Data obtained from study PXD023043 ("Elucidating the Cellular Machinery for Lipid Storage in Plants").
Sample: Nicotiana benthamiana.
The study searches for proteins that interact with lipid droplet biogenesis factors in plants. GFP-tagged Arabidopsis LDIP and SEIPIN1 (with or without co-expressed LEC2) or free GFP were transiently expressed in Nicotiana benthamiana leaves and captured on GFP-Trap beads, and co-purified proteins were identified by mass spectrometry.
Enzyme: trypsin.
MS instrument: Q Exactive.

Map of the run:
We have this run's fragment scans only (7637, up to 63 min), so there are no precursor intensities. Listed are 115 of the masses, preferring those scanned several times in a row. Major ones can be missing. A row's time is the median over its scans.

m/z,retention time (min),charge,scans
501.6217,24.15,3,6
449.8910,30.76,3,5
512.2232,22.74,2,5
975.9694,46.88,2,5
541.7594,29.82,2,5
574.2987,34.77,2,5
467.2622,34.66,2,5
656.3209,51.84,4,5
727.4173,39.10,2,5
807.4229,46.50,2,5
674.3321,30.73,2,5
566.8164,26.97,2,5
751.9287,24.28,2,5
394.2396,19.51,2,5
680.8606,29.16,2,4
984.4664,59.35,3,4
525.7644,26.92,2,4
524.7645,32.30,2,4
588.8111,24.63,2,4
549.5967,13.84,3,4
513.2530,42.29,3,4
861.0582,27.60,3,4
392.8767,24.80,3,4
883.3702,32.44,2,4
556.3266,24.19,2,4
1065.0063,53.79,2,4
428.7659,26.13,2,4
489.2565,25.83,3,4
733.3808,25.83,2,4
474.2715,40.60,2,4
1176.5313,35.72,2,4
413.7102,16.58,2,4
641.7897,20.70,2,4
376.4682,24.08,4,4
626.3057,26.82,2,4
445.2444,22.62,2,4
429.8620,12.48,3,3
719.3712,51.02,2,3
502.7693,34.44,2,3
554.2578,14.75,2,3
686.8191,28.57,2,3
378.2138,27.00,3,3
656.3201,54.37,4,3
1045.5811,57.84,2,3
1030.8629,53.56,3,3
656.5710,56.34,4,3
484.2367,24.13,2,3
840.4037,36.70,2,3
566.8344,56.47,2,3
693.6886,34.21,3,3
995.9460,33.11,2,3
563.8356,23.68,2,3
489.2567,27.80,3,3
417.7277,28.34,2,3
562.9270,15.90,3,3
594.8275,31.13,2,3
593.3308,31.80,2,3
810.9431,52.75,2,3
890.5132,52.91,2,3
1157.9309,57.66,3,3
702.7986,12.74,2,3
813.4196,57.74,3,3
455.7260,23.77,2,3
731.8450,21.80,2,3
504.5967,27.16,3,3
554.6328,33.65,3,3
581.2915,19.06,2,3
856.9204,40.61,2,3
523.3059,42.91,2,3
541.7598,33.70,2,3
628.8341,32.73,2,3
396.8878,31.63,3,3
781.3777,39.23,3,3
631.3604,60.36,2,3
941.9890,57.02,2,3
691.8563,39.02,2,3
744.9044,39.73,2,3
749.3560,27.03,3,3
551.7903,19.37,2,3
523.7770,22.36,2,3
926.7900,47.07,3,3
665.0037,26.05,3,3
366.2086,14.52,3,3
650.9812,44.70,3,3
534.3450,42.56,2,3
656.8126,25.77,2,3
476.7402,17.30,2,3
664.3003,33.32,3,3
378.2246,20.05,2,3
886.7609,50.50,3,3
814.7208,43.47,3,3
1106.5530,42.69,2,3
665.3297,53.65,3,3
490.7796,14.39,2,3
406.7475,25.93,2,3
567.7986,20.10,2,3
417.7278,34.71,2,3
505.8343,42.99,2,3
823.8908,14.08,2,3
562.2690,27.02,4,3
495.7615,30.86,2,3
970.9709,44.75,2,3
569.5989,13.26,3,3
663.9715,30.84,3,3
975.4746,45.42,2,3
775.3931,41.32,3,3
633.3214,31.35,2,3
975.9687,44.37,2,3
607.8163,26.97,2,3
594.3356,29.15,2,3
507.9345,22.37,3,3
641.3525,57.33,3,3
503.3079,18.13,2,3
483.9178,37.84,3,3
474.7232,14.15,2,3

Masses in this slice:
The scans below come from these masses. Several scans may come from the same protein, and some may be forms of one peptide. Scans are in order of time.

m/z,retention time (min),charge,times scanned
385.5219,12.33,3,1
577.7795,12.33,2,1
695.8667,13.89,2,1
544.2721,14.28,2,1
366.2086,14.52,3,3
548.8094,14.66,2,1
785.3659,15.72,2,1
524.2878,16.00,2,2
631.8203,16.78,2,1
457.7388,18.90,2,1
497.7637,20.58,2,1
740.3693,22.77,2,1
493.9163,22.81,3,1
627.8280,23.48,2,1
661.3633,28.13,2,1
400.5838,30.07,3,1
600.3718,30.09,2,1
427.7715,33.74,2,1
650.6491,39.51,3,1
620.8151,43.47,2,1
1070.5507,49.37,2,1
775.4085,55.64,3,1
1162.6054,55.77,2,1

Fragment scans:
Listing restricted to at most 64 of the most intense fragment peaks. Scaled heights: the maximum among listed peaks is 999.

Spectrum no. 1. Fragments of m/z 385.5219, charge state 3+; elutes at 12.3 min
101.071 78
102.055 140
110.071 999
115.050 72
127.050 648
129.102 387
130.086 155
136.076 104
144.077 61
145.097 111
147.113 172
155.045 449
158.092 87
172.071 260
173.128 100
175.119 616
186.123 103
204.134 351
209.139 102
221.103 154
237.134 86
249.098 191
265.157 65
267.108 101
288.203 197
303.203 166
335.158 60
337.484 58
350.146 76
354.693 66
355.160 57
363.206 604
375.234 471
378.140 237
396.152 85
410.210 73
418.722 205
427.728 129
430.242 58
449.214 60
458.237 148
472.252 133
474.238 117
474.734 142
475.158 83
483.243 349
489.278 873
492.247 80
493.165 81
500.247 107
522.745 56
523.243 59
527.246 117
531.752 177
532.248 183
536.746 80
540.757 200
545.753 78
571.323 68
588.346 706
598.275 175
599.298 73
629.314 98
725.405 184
Interpretation: GNEEHVNSIR 99%
From: 14-3-3-like protein C (P93343, Nicotiana tabacum)
Annotated peaks: y1 +R 175.12, y2 +I 288.20, y3 +S 375.23, y4 +N 489.28, y5 +V 588.35, y6 +H 725.41, y6++ 363.21, y7++ +E 427.73, y8++ +E 492.25, b2 +GN 172.07, y1-NH3 158.09, y4-NH3 472.25, y5-NH3 571.32, y6-NH3++ 354.69, y7-H2O++ 418.72, y8-H2O++ 483.24, y9-NH3++ 540.76, b2-NH3 155.05, a2 144.08, HV-CO internal 209.14, HV internal 237.13, EH-H2O internal 249.10, EH internal 267.11, EEH-H2O internal 378.14, EEH internal 396.15, imm E 102.06, imm H 110.07

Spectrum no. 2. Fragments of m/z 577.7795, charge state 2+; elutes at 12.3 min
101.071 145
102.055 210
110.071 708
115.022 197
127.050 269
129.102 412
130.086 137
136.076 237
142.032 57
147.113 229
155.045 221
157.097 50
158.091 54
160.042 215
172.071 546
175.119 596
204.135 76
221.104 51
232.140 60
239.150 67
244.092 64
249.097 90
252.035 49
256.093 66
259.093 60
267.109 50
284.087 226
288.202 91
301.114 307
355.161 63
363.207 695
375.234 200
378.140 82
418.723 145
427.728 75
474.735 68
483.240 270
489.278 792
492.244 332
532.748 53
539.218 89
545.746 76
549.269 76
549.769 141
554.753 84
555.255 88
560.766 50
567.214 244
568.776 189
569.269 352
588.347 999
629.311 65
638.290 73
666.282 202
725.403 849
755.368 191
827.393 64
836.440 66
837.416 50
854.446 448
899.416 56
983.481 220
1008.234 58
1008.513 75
The same neutral mass as scan 1, in a different charge state and at about the same time. Shared peaks include that scan's y2, y3, y4, y5, y6, y6++, y7++ and y8++.
Interpretation: GNEEHVNSIR 99%
From: 14-3-3-like protein C (P93343, Nicotiana tabacum)
Annotated peaks: y1 +R 175.12, y2 +I 288.20, y3 +S 375.23, y4 +N 489.28, y5 +V 588.35, y6 +H 725.40, y6++ 363.21, y7 +E 854.45, y7++ 427.73, y8 +E 983.48, y8++ 492.24, y9++ +N 549.27, b2 +GN 172.07, b3 +E 301.11, b5 +EH 567.21, b6 +V 666.28, y1-NH3 158.09, y7-H2O 836.44, y7-NH3 837.42, y7-H2O++ 418.72, y8-H2O++ 483.24, b2-NH3 155.05, b3-NH3 284.09, a5 539.22, a6 638.29, parent-H2O++ 568.78, parent-NH3++ 569.27, NE internal 244.09, EH-H2O internal 249.10, EE internal 259.09, EH internal 267.11, imm E 102.06, imm H 110.07

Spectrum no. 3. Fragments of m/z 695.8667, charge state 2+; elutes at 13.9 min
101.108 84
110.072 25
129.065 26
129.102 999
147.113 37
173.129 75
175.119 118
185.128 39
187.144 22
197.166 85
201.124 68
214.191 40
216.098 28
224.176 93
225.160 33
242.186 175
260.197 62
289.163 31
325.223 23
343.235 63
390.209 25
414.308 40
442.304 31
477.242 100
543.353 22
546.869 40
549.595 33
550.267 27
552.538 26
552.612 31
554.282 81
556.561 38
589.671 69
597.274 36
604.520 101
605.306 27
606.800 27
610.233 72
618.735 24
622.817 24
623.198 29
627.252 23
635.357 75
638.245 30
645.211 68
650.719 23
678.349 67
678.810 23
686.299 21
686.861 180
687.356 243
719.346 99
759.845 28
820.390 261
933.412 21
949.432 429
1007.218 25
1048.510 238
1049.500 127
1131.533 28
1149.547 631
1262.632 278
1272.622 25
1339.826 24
Interpretation: KLTVETNQSTNR 99%
From: Clathrin light chain (LOC104237268, A0A1U7XC68, Nicotiana sylvestris)
Annotated peaks: y1 +R 175.12, y2 +N 289.16, y3 +T 390.21, y4 +S 477.24, y5 +Q 605.31, y6 +N 719.35, y7 +T 820.39, y8 +E 949.43, y9 +V 1048.51, y10 +T 1149.55, y11 +L 1262.63, b2 +KL 242.19, b3 +T 343.24, b4 +V 442.30, y10-H2O 1131.53, y11-H2O++ 622.82, b2-H2O 224.18, b2-NH3 225.16, b3-H2O 325.22, a1 101.11, a2 214.19, a4 414.31, parent-H2O++ 686.86, parent-NH3++ 687.36, TV-CO internal 173.13, TV internal 201.12, TN internal 216.10

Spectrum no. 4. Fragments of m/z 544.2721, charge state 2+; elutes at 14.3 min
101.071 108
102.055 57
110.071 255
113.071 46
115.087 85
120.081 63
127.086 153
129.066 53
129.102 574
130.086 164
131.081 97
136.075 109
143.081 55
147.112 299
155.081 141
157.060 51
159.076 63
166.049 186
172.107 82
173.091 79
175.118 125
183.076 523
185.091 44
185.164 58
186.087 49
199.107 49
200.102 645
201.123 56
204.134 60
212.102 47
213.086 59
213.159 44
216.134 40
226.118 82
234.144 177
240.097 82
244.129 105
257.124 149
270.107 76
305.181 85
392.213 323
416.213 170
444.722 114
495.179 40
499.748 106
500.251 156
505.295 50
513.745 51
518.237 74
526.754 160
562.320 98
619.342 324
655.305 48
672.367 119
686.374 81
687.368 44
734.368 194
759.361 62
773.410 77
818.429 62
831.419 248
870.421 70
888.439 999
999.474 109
Interpretation: AQGPDGGISASK 99%
From: Nicotinate phosphoribosyltransferase (LOC104212996, A0A1U7UXA6, Nicotiana sylvestris)
Annotated peaks: y1 +K 147.11, y2 +S 234.14, y3 +A 305.18, y4 +S 392.21, y5 +I 505.30, y6 +G 562.32, y7 +G 619.34, y8 +D 734.37, y9 +P 831.42, y9++ 416.21, y10 +G 888.44, y10++ 444.72, b2 +AQ 200.10, b3 +G 257.12, y1-H2O 129.10, y1-NH3 130.09, y2-H2O 216.13, y10-H2O 870.42, y11-NH3 999.47, y11-H2O++ 499.75, b2-NH3 183.08, b3-NH3 240.10, a2 172.11, GP-CO internal 127.09, SA-CO internal 131.08, GP internal 155.08, SA internal 159.08, PD-CO internal 185.09, QG internal 186.09, IS internal 201.12, PD internal 213.09, GPD internal 270.11, imm Q 101.07

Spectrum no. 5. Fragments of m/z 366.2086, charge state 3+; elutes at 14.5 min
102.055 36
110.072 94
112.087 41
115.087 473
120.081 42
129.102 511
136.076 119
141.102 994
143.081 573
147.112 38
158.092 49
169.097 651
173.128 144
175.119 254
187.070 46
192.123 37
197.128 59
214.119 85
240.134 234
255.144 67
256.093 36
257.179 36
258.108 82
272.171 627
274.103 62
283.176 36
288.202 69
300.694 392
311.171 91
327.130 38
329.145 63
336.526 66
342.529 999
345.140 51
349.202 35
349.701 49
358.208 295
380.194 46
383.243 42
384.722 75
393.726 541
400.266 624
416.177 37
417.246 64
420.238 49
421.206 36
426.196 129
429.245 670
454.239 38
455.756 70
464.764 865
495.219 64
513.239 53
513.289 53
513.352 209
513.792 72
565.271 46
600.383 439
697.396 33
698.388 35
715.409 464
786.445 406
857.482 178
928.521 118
Interpretation: APAAADSIKPR 99%
From: Acetoacetyl-coenzyme A thiolase (NbACAT1a, A0A0H5BGR5, Nicotiana benthamiana)
Annotated peaks: y1 +R 175.12, y2 +P 272.17, y3 +K 400.27, y4 +I 513.35, y4++ 257.18, y5 +S 600.38, y5++ 300.69, y6 +D 715.41, y6++ 358.21, y7 +A 786.45, y7++ 393.73, y8 +A 857.48, y8++ 429.25, y9 +A 928.52, y9++ 464.76, y10++ +P 513.29, y10+++ 342.53, b2 +AP 169.10, b3 +A 240.13, b4 +A 311.17, y1-NH3 158.09, y2-NH3 255.14, y3-NH3 383.24, y3-NH3++ 192.12, y6-H2O 697.40, y6-NH3 698.39, y6-H2O++ 349.20, y7-H2O++ 384.72, y8-H2O++ 420.24, y9-H2O++ 455.76, a2 141.10, a4 283.18, AA-CO internal 115.09, AA internal 143.08, AD internal 187.07, AAA internal 214.12, ADS-H2O internal 256.09, AAD internal 258.11, ADS internal 274.10, AAAD internal 329.15, AADS internal 345.14, PAAAD internal 426.20, imm R-NH3 112.09

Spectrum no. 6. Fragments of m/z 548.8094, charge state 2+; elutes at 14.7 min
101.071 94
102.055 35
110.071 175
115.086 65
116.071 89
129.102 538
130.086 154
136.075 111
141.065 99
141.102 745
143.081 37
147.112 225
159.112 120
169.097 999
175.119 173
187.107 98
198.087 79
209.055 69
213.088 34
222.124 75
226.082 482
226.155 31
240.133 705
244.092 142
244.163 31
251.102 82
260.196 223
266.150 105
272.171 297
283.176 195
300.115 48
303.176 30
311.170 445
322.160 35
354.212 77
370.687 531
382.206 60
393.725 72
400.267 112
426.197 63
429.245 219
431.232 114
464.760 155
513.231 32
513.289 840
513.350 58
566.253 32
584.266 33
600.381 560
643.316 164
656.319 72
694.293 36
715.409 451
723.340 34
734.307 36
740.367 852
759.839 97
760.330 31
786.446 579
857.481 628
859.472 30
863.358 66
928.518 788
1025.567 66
Same neutral mass as scan 5, in a different charge state and at about the same time. The peaks in common include scan 5's y6, y7, y7++, y8, y8++, y9, y9++ and y10++.
Interpretation: APAAADSIKPR 99%
From: Acetoacetyl-coenzyme A thiolase (NbACAT1a, A0A0H5BGR5, Nicotiana benthamiana)
Annotated peaks: y1 +R 175.12, y2 +P 272.17, y3 +K 400.27, y4 +I 513.35, y5 +S 600.38, y6 +D 715.41, y7 +A 786.45, y7++ 393.73, y8 +A 857.48, y8++ 429.25, y9 +A 928.52, y9++ 464.76, y10 +P 1025.57, y10++ 513.29, b2 +AP 169.10, b3 +A 240.13, b4 +A 311.17, b5 +A 382.21, b7 +DS 584.27, b3-H2O 222.12, b7-H2O 566.25, a2 141.10, a4 283.18, a5 354.21, AA-CO internal 115.09, AA internal 143.08, KP internal 226.16, PAAAD internal 426.20, PAAADS internal 513.23

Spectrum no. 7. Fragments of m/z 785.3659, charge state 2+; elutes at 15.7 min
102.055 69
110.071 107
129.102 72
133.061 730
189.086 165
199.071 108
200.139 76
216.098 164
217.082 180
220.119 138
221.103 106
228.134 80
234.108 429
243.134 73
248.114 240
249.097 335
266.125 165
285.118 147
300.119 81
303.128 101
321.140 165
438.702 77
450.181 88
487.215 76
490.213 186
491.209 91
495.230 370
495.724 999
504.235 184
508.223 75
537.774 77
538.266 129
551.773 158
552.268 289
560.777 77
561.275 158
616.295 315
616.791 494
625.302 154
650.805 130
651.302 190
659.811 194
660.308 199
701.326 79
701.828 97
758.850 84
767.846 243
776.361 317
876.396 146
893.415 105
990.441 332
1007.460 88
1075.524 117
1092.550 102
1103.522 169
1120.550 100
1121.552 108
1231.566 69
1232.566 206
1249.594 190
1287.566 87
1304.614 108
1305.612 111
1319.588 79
Interpretation: unidentified

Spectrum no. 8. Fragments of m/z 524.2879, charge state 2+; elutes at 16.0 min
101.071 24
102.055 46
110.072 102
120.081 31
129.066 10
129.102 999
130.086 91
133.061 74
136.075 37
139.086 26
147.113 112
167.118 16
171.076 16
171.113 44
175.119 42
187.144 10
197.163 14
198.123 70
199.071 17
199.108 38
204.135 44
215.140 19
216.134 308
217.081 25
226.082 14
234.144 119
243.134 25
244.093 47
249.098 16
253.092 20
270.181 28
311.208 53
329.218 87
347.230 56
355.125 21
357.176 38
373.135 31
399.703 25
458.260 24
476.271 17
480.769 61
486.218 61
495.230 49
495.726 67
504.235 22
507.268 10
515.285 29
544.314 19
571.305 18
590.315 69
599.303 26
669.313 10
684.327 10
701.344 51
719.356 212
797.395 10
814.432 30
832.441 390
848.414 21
Interpretation: SKIENELSK 90%; alternatively SKLENELSK 5%
From: 14-3-3-like protein C (P93343, Nicotiana tabacum)
Annotated peaks, taking the likeliest candidate: y1 +K 147.11, y2 +S 234.14, y3 +L 347.23, y4 +E 476.27, y5 +N 590.32, y6 +E 719.36, y7 +I 832.44, y8++ +K 480.77, b2 +SK 216.13, b3 +I 329.22, b4 +E 458.26, b6 +NE 701.34, b7 +L 814.43, y1-H2O 129.10, y1-NH3 130.09, b2-H2O 198.12, b2-NH3 199.11, b3-H2O 311.21, parent-H2O++ 515.29, IE-CO internal 215.14, EN-H2O internal 226.08, IE internal 243.13, EN internal 244.09, ENE-H2O internal 355.13, IEN internal 357.18, ENE internal 373.14, IENE internal 486.22, imm E 102.06

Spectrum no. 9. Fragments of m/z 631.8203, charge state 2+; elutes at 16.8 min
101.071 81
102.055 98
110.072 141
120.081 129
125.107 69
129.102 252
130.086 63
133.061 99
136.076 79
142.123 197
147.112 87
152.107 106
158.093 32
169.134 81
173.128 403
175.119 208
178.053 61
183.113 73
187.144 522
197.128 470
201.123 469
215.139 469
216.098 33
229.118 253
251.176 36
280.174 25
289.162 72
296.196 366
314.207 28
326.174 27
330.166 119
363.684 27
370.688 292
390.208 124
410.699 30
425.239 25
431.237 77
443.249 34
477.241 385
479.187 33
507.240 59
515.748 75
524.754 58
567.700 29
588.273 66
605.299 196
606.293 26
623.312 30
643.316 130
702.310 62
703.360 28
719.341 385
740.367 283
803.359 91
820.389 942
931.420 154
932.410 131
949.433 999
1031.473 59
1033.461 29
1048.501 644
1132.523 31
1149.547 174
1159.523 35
Compared with scan 3, this peptide measures about 128.09 Da lighter. Recurring here: that scan's y3, y4, y5, y6, y7, y8, y9 and y10. Shifted by that mass: that scan's b3 to 215.14 (b2 here), b4 to 314.21 (b3 here).
Interpretation: LTVETNQSTNR 99%
From: Clathrin light chain (LOC104237268, A0A1U7XC68, Nicotiana sylvestris)
Annotated peaks: y1 +R 175.12, y2 +N 289.16, y3 +T 390.21, y4 +S 477.24, y5 +Q 605.30, y6 +N 719.34, y7 +T 820.39, y7++ 410.70, y8 +E 949.43, y9 +V 1048.50, y9++ 524.75, y10 +T 1149.55, b2 +LT 215.14, b3 +V 314.21, b4 +E 443.25, y1-NH3 158.09, y5-NH3 588.27, y6-NH3 702.31, y7-NH3 803.36, y8-H2O 931.42, y8-NH3 932.41, y9-NH3 1031.47, y9-H2O++ 515.75, y10-NH3 1132.52, b2-H2O 197.13, b3-H2O 296.20, b4-H2O 425.24, a2 187.14, parent-NH3++ 623.31, TV-CO internal 173.13, TV-H2O internal 183.11, TV internal 201.12, TN internal 216.10, VE internal 229.12, TVE internal 330.17, imm Q 101.07, imm E 102.06

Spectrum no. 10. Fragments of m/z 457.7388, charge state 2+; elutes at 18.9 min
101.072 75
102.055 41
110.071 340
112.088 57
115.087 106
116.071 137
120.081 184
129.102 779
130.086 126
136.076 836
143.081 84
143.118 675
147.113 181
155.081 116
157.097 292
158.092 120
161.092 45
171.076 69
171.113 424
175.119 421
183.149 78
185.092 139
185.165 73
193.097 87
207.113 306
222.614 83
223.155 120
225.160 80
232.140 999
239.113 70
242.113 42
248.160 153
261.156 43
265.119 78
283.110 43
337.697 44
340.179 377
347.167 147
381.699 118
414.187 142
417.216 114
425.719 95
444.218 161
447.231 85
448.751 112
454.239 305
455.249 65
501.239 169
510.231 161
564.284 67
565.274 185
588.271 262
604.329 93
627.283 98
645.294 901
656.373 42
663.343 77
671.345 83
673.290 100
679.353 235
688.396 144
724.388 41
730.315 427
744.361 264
Interpretation: GLVGSGPN[Deamidated]GR 99%
From: Dihydrolipoamide acetyltransferase component of pyruvate dehydrogenase complex (LOC104239158, A0A1U7XZS5, Nicotiana sylvestris)
Annotated peaks: y1 +R 175.12, y2 +G 232.14, y3 +N[Deamidated] 347.17, y4 +P 444.22, y5 +G 501.24, y6 +S 588.27, y7 +G 645.29, y8 +V 744.36, b2 +GL 171.11, y1-NH3 158.09, y7-H2O 627.28, a2 143.12, SGP internal 242.11, imm R-NH3 112.09

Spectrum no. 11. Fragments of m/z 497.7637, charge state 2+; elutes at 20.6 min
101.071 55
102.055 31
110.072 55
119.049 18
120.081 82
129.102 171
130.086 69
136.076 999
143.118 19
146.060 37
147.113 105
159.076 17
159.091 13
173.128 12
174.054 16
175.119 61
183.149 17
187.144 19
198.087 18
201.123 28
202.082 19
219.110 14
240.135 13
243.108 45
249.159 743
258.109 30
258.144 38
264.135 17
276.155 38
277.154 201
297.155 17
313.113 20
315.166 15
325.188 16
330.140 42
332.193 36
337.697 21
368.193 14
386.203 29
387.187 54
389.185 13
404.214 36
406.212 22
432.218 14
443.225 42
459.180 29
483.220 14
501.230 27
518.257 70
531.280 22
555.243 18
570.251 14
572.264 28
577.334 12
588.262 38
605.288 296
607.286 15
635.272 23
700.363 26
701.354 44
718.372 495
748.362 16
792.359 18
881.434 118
Interpretation: LYLSNQEK 99%
From: Clathrin light chain (LOC104237268, A0A1U7XC68, Nicotiana sylvestris)
Annotated peaks: y1 +K 147.11, y2 +E 276.16, y3 +Q 404.21, y4 +N 518.26, y5 +S 605.29, y6 +L 718.37, y7 +Y 881.43, b2 +LY 277.15, y1-H2O 129.10, y1-NH3 130.09, y2-H2O 258.14, y3-H2O 386.20, y3-NH3 387.19, y4-NH3 501.23, y5-NH3 588.26, y6-H2O 700.36, y7-H2O++ 432.22, a2 249.16, LS-CO internal 173.13, LS internal 201.12, SN internal 202.08, NQ internal 243.11, QE internal 258.11, LSN-H2O internal 297.16, LSN internal 315.17, SNQ internal 330.14, LSNQ internal 443.23, SNQE internal 459.18, imm Q 101.07, imm E 102.06, imm Y 136.08

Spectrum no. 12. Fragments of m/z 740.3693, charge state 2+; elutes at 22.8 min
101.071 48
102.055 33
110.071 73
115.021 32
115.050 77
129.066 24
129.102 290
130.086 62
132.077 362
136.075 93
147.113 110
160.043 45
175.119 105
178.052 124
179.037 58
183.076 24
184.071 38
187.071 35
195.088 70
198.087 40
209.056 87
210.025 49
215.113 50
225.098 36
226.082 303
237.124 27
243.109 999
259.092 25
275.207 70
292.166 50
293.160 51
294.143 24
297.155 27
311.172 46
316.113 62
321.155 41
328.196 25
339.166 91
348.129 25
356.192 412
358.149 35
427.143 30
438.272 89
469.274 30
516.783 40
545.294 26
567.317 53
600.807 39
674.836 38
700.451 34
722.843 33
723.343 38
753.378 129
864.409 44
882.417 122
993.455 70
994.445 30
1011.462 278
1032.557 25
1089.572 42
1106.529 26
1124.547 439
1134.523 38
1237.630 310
Interpretation: NQIIEEGEEYKK 99%
From: Clathrin light chain (LOC104237268, A0A1U7XC68, Nicotiana sylvestris)
Annotated peaks: y1 +K 147.11, y2 +K 275.21, y3 +Y 438.27, y4 +E 567.32, y6 +GE 753.38, y7 +E 882.42, y8 +E 1011.46, y9 +I 1124.55, y10 +I 1237.63, b2 +NQ 243.11, b3 +I 356.19, b4 +I 469.27, y1-H2O 129.10, y1-NH3 130.09, y7-H2O 864.41, y8-H2O 993.46, y9-H2O 1106.53, y11-NH3++ 674.84, b2-H2O 225.10, b2-NH3 226.08, b3-NH3 339.17, a2 215.11, a3 328.20, EG internal 187.07, EE internal 259.09, YK internal 292.17, EEG internal 316.11, imm Q 101.07, imm E 102.06, imm Y 136.08

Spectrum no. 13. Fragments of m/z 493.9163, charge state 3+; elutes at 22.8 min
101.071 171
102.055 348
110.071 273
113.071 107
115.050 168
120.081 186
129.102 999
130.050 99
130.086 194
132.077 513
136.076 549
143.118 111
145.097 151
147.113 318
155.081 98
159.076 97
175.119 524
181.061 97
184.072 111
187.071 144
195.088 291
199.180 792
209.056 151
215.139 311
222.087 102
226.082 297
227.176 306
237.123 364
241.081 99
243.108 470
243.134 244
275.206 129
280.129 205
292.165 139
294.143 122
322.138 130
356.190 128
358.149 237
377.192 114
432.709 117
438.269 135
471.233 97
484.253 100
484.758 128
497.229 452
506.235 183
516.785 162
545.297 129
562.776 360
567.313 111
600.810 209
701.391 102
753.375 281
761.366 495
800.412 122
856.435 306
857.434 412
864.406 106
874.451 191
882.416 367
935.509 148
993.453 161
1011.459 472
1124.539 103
Same neutral mass as scan 12, in a different charge state and at about the same time. Recurring here: scan 12's y1, y2, y3, y4, y6, y7, y8 and y9.
Interpretation: NQIIEEGEEYKK 99%
From: Clathrin light chain (LOC104237268, A0A1U7XC68, Nicotiana sylvestris)
Annotated peaks: y1 +K 147.11, y2 +K 275.21, y3 +Y 438.27, y4 +E 567.31, y6 +GE 753.38, y6++ 377.19, y7 +E 882.42, y8 +E 1011.46, y8++ 506.24, y9 +I 1124.54, y9++ 562.78, b2 +NQ 243.11, b3 +I 356.19, y1-H2O 129.10, y1-NH3 130.09, y7-H2O 864.41, y7-H2O++ 432.71, y8-H2O 993.45, y8-H2O++ 497.23, b2-NH3 226.08, imm Q 101.07, imm E 102.06, imm Y 136.08

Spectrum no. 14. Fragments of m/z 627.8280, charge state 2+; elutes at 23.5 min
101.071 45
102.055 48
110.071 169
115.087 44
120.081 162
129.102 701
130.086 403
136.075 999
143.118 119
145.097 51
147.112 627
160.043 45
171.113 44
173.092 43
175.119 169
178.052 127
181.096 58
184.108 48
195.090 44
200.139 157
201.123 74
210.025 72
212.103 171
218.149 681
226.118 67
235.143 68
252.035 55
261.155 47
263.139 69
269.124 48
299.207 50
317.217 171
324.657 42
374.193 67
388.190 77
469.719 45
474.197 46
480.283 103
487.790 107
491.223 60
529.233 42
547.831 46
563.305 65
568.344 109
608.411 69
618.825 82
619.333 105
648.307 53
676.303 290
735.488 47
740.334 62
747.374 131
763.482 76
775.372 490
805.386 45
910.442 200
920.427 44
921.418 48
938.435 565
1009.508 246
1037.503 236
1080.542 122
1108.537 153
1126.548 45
Interpretation: ERENFVYVAK 99%
From: a variant or close relative of 14-3-3-like protein C (P93343, Nicotiana tabacum)
Annotated peaks: y1 +K 147.11, y2 +A 218.15, y3 +V 317.22, y4 +Y 480.28, y9++ 563.31, b4 529.23, b5 +F 676.30, b6 +V 775.37, b6++ 388.19, b7 +Y 938.44, b7++ 469.72, b8 +V 1037.50, b9 +A 1108.54, y1-H2O 129.10, y1-NH3 130.09, y2-H2O 200.14, y2-NH3 201.12, y3-H2O 299.21, b2-NH3 269.12, b7-H2O 920.43, a1 102.06, a5 648.31, a6 747.37, a7 910.44, a8 1009.51, a9 1080.54, parent-H2O++ 618.83, VA-CO internal 143.12, VA internal 171.11, VY-CO internal 235.14, VY internal 263.14, imm F 120.08, imm Y 136.08

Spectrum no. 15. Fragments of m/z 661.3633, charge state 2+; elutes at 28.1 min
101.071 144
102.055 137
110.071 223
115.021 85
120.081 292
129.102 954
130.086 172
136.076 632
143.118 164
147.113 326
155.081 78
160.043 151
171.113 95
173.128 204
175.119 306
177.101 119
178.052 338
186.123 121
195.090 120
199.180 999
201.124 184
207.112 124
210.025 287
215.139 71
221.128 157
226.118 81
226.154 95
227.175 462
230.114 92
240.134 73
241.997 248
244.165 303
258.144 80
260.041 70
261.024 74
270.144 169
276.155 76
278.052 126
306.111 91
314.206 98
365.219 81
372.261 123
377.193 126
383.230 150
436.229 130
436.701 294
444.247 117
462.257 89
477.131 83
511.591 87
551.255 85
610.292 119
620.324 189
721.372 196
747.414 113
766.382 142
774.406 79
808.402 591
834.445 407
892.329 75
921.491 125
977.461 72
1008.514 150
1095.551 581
Interpretation: LLSSISTGTSVEK 99%
From: Probable plastid-lipid-associated protein 12, chloroplastic (LOC104218198, A0A1U7VX13, Nicotiana sylvestris)
Annotated peaks: y1 +K 147.11, y2 +E 276.16, y4 +SV 462.26, y6 +GT 620.32, y7 +T 721.37, y8 +S 808.40, y9 +I 921.49, y10 +S 1008.51, y11 +S 1095.55, b2 +LL 227.18, b3 +S 314.21, y1-H2O 129.10, y1-NH3 130.09, y2-H2O 258.14, y4-H2O 444.25, b4-H2O 383.23, a2 199.18, imm E 102.06

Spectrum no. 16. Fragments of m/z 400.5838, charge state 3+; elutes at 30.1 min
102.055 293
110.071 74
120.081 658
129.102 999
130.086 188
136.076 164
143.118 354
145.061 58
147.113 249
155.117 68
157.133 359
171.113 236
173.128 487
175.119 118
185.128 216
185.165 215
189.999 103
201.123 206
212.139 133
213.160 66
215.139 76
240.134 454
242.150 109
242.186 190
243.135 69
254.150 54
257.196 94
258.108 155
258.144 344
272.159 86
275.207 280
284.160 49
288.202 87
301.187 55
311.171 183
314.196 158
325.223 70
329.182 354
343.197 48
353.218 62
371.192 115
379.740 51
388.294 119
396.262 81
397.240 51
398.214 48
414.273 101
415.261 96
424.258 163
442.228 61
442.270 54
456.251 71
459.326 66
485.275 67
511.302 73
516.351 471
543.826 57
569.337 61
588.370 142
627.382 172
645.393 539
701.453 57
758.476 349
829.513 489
Interpretation: LGSIAIEGALKK 99%
From: Acetoacetyl-coenzyme A thiolase (NbACAT1a, A0A0H5BGR5, Nicotiana benthamiana)
Annotated peaks: y1 +K 147.11, y2 +K 275.21, y3 +L 388.29, y4 +A 459.33, y5 +G 516.35, y6 +E 645.39, y7 +I 758.48, y7++ 379.74, y8 +A 829.51, y8++ 415.26, y11++ +GSI 543.83, b2 +LG 171.11, b3 +S 258.14, b5 +IA 442.27, y1-H2O 129.10, y1-NH3 130.09, y2-H2O 257.20, y6-H2O 627.38, y6-H2O++ 314.20, b3-H2O 240.13, b4-H2O 353.22, b5-H2O 424.26, a2 143.12, a5 414.27, GS internal 145.06, IA-CO internal 157.13, SI-CO internal 173.13, IA internal 185.13, SI internal 201.12, IE-CO internal 215.14, GAL internal 242.15, LK internal 242.19, IE internal 243.14, SIA-H2O internal 254.15, EGA internal 258.11, SIA internal 272.16, GSIA internal 329.18, AIEG internal 371.19, imm E 102.06

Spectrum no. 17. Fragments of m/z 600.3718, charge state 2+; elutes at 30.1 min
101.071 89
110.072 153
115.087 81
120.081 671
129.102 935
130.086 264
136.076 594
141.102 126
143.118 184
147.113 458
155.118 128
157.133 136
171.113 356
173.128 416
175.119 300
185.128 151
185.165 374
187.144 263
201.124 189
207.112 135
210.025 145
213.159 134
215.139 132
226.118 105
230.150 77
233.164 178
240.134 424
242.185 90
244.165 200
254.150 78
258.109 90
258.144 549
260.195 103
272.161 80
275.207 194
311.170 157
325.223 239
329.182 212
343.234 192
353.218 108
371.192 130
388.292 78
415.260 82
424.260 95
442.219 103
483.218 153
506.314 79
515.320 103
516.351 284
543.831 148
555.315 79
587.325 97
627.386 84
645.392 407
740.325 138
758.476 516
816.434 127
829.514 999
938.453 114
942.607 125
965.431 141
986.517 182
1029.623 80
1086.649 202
The same neutral mass as scan 16, at another charge and at about the same time. Shared peaks include that scan's y2, y3, y5, y6, y7, y8, y8++ and y11++.
Interpretation: LGSIAIEGALKK 99%
From: Acetoacetyl-coenzyme A thiolase (NbACAT1a, A0A0H5BGR5, Nicotiana benthamiana)
Annotated peaks: y1 +K 147.11, y2 +K 275.21, y3 +L 388.29, y5 +GA 516.35, y6 +E 645.39, y7 +I 758.48, y8 +A 829.51, y8++ 415.26, y9 +I 942.61, y10 +S 1029.62, y10++ 515.32, y11 +G 1086.65, y11++ 543.83, b2 +LG 171.11, b3 +S 258.14, y1-H2O 129.10, y1-NH3 130.09, y6-H2O 627.39, y10-H2O++ 506.31, b3-H2O 240.13, b4-H2O 353.22, a2 143.12, a3 230.15, IA-CO internal 157.13, SI-CO internal 173.13, IA internal 185.13, SI internal 201.12, LK internal 242.19, SIA-H2O internal 254.15, EGA internal 258.11, SIA internal 272.16, GSIA internal 329.18, AIEG internal 371.19

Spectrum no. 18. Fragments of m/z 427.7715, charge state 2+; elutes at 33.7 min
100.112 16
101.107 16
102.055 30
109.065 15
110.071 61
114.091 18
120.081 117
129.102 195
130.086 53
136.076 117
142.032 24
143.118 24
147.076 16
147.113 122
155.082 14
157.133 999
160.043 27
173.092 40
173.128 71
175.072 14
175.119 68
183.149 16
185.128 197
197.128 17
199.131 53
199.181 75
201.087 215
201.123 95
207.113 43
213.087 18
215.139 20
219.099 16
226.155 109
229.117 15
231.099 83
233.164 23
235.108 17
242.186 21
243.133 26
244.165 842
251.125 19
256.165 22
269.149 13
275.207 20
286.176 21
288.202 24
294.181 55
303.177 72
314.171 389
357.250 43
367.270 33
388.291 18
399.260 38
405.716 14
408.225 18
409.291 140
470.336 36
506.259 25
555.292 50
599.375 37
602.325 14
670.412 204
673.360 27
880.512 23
Interpretation: AIAELIPK 99%
From: Clathrin light chain (LOC104237268, A0A1U7XC68, Nicotiana sylvestris)
Annotated peaks: y1 +K 147.11, y2 +P 244.17, y3 +I 357.25, y4 +L 470.34, y5 +E 599.38, y6 +A 670.41, b2 +AI 185.13, b3 +A 256.17, y1-H2O 129.10, y1-NH3 130.09, y2-H2O 226.16, a2 157.13, AE-CO internal 173.09, AE internal 201.09, EL-CO internal 215.14, EL internal 243.13, IAE internal 314.17, imm K 101.11, imm E 102.06

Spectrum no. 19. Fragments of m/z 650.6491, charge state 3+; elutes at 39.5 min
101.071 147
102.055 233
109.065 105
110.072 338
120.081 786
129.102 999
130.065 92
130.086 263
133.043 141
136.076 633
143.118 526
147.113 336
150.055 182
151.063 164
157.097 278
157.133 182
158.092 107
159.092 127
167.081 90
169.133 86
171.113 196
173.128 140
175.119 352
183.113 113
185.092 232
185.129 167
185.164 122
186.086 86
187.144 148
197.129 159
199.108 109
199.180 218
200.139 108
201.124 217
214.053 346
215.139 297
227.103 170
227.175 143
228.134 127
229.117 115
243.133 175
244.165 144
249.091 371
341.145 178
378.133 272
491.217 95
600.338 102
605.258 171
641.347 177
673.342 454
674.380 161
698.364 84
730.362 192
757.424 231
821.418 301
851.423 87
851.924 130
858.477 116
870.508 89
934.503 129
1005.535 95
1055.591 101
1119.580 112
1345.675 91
Interpretation: TM[Oxidation]EINPENAIM[Oxidation]EELRK 99%
From: Heat shock cognate protein 80-like (LOC104215281, A0A1U7VN87, Nicotiana sylvestris)
Annotated peaks: y1 +K 147.11, y5 674.38, y6 +M[Oxidation] 821.42, y7 +I 934.50, y8 +A 1005.54, y9 +N 1119.58, y11 +PE 1345.68, y11++ 673.34, y12++ +N 730.36, y14++ +EI 851.42, b2 +TM[Oxidation] 249.09, b3 +E 378.13, b4 +I 491.22, b5 +N 605.26, y1-H2O 129.10, y1-NH3 130.09, y3-NH3++ 200.14, y6-CH4SO 757.42, y7-CH4SO 870.51, y11-CH4SO++ 641.35, y12-CH4SO++ 698.36, b2-CH4SO 185.09, NPE internal 341.15, imm E 102.06, y14++ 13C 851.92

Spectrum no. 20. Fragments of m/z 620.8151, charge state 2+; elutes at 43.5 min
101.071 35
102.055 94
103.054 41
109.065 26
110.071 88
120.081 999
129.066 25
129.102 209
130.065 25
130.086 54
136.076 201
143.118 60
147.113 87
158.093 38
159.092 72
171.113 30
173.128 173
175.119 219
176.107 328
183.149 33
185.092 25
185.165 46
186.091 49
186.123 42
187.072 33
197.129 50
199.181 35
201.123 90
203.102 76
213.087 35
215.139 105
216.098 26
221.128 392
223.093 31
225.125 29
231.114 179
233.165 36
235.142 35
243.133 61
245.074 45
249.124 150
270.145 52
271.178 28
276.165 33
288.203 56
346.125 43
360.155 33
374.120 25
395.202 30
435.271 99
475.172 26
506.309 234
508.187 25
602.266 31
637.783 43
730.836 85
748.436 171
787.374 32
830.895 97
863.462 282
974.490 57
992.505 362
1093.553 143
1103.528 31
Interpretation: FTEDEIAFIR 99%
From: Nicotinate phosphoribosyltransferase (LOC104212996, A0A1U7UXA6, Nicotiana sylvestris)
Annotated peaks: y1 +R 175.12, y2 +I 288.20, y3 +F 435.27, y4 +A 506.31, y6 +EI 748.44, y7 +D 863.46, y8 +E 992.51, y9 +T 1093.55, b2 +FT 249.12, y1-NH3 158.09, y2-NH3 271.18, y8-H2O 974.49, b2-H2O 231.11, b3-H2O 360.16, a2 221.13, EI-CO internal 215.14, EI-H2O internal 225.13, EI internal 243.13, ED internal 245.07, TED internal 346.13, EDE internal 374.12, imm E 102.06, imm F 120.08

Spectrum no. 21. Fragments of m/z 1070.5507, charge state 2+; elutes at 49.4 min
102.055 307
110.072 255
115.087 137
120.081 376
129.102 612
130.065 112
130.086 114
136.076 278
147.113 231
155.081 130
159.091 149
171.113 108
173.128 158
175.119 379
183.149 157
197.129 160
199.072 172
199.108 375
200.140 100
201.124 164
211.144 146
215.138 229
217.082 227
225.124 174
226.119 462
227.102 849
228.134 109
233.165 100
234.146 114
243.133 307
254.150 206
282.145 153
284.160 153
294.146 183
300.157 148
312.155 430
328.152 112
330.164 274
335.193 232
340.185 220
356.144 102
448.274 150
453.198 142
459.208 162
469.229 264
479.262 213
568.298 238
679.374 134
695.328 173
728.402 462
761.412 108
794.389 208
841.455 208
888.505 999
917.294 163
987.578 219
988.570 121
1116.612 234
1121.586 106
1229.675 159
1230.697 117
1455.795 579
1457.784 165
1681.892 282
Interpretation: ESIEPEPELEVPTELITSK 99%
From: Stromal processing peptidase, chloroplastic (LOC107818630, A0A1S4CGA9, Nicotiana tabacum)
Annotated peaks: y1 +K 147.11, y2 +S 234.15, y3 +T 335.19, y4 +I 448.27, y8 888.51, y9 +V 987.58, y10 +E 1116.61, y13 +PEL 1455.80, y13++ 728.40, y15 +PE 1681.89, y15++ 841.46, b2 +ES 217.08, b3 +I 330.16, b4 +E 459.21, y1-H2O 129.10, y1-NH3 130.09, b2-H2O 199.07, b3-H2O 312.16, a1 102.06, PTE internal 328.15, IEP internal 340.19, EPE internal 356.14, EPEP internal 453.20, IEPE internal 469.23, PELEV internal 568.30, PEPELE internal 695.33

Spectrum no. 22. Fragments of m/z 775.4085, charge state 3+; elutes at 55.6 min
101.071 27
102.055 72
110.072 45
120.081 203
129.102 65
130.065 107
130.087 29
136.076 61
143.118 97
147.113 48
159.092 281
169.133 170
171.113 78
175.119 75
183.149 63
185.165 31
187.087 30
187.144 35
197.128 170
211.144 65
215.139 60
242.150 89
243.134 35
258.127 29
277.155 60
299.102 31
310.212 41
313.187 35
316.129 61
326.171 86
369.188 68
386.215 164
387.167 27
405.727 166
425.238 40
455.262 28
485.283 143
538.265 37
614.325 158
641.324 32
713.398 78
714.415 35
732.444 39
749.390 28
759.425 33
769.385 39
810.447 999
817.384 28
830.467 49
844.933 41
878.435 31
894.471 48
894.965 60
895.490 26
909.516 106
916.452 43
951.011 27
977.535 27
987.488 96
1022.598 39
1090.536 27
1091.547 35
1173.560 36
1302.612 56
Interpretation: GIAAQEAGAFAWEIVPVEVPGGR 99%
From: Acetoacetyl-coenzyme A thiolase (NbACAT1a, A0A0H5BGR5, Nicotiana benthamiana)
Annotated peaks: y1 +R 175.12, y4 +PGG 386.22, y5 +V 485.28, y6 +E 614.33, y7 +V 713.40, y8 +P 810.45, y8++ 405.73, y9 +V 909.52, y9++ 455.26, y10 +I 1022.60, b2 +GI 171.11, b3 +A 242.15, b4 +A 313.19, b7 +QEA 641.32, b9 +GA 769.39, b10 +F 916.45, b11 +A 987.49, b12 +W 1173.56, b13 +E 1302.61, y4-NH3 369.19, a2 143.12, VP-CO internal 169.13, VP internal 197.13, EI-CO internal 215.14, EI internal 243.13, IVP internal 310.21, WE internal 316.13, PVE internal 326.17, AWE internal 387.17, VPVE internal 425.24, imm Q 101.07, imm E 102.06, imm F 120.08, imm W 159.09

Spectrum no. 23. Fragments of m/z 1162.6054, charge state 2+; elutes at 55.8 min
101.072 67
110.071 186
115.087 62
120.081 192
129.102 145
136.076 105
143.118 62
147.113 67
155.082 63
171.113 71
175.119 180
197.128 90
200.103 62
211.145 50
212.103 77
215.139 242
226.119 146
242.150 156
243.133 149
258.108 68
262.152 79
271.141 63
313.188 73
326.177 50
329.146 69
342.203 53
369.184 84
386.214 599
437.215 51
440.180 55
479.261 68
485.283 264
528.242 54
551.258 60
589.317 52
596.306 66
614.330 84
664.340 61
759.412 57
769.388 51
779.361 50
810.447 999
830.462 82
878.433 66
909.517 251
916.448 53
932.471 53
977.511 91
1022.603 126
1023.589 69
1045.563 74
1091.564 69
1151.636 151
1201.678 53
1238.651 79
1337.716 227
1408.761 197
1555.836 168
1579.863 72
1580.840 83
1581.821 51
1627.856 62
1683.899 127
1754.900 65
The same neutral mass as scan 22, at another charge and at about the same time. Shared peaks include scan 22's b10, y1, y4, y5, y6, y8, y9 and y10.
Interpretation: GIAAQEAGAFAWEIVPVEVPGGR 99%
From: Acetoacetyl-coenzyme A thiolase (NbACAT1a, A0A0H5BGR5, Nicotiana benthamiana)
Annotated peaks: y1 +R 175.12, y4 +PGG 386.21, y5 +V 485.28, y6 +E 614.33, y8 +PV 810.45, y9 +V 909.52, y10 +I 1022.60, y11 +E 1151.64, y12 +W 1337.72, y13 +A 1408.76, y14 +F 1555.84, y16 +GA 1683.90, y17 +A 1754.90, b2 +GI 171.11, b3 +A 242.15, b4 +A 313.19, b9 769.39, b10 +F 916.45, y4-NH3 369.18, y6-H2O 596.31, a2 143.12, PG internal 155.08, VP internal 197.13, AQ internal 200.10, PGG internal 212.10, EI-CO internal 215.14, EI internal 243.13, QE internal 258.11, AAQ internal 271.14, AQE internal 329.15, EIV internal 342.20, imm Q 101.07, imm F 120.08

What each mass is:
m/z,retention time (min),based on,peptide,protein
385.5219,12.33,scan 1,GNEEHVNSIR,14-3-3-like protein C (P93343)
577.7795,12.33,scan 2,GNEEHVNSIR,14-3-3-like protein C (P93343)
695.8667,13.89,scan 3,KLTVETNQSTNR,Clathrin light chain (A0A1U7XC68)
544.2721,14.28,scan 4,AQGPDGGISASK,Nicotinate phosphoribosyltransferase (A0A1U7UXA6)
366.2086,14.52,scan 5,APAAADSIKPR,NbACAT1a
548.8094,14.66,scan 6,APAAADSIKPR,NbACAT1a
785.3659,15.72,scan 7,not assigned,-
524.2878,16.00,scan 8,SKIENELSK,14-3-3-like protein C (P93343)
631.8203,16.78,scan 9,LTVETNQSTNR,Clathrin light chain (A0A1U7XC68)
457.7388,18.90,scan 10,GLVGSGPN[Deamidated]GR,Dihydrolipoamide acetyltransferase component of pyruvate dehydrogenase complex (A0A1U7XZS5)
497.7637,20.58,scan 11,LYLSNQEK,Clathrin light chain (A0A1U7XC68)
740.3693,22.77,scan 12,NQIIEEGEEYKK,Clathrin light chain (A0A1U7XC68)
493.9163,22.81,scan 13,NQIIEEGEEYKK,Clathrin light chain (A0A1U7XC68)
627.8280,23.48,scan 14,ERENFVYVAK,a variant or close relative of 14-3-3-like protein C (P93343)
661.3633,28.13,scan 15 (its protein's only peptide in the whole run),LLSSISTGTSVEK,"Probable plastid-lipid-associated protein 12, chloroplastic (A0A1U7VX13) (rests on one peptide)"
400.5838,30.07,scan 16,LGSIAIEGALKK,NbACAT1a
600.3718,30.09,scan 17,LGSIAIEGALKK,NbACAT1a
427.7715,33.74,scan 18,AIAELIPK,Clathrin light chain (A0A1U7XC68)
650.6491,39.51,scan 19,TM[Oxidation]EINPENAIM[Oxidation]EELRK,Heat shock cognate protein 80-like (A0A1U7VN87)
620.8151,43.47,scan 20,FTEDEIAFIR,Nicotinate phosphoribosyltransferase (A0A1U7UXA6)
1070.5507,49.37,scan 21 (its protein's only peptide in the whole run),ESIEPEPELEVPTELITSK,"Stromal processing peptidase, chloroplastic (A0A1S4CGA9) (rests on one peptide)"
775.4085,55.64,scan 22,GIAAQEAGAFAWEIVPVEVPGGR,NbACAT1a
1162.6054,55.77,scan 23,GIAAQEAGAFAWEIVPVEVPGGR,NbACAT1a

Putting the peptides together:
- Scans 1, 2, 8 and 14: 3 peptides of 14-3-3-like protein C (P93343, Nicotiana tabacum) or of its close relatives.
- Scans 3, 9, 11, 12, 13 and 18: 5 peptides of Clathrin light chain (LOC104237268, A0A1U7XC68, Nicotiana sylvestris). These scans cover residues 146-157, 164-175, 180-187 and 199-206 of its 321 residues.
- Scans 4 and 20: 2 peptides of Nicotinate phosphoribosyltransferase (LOC104212996, A0A1U7UXA6, Nicotiana sylvestris). These scans cover residues 84-93 and 185-196 of its 570 residues.
- Scans 5, 6, 16, 17, 22 and 23: 3 peptides of Acetoacetyl-coenzyme A thiolase (NbACAT1a, A0A0H5BGR5, Nicotiana benthamiana). These scans cover residues 2-12, 39-50 and 196-218 of its 404 residues.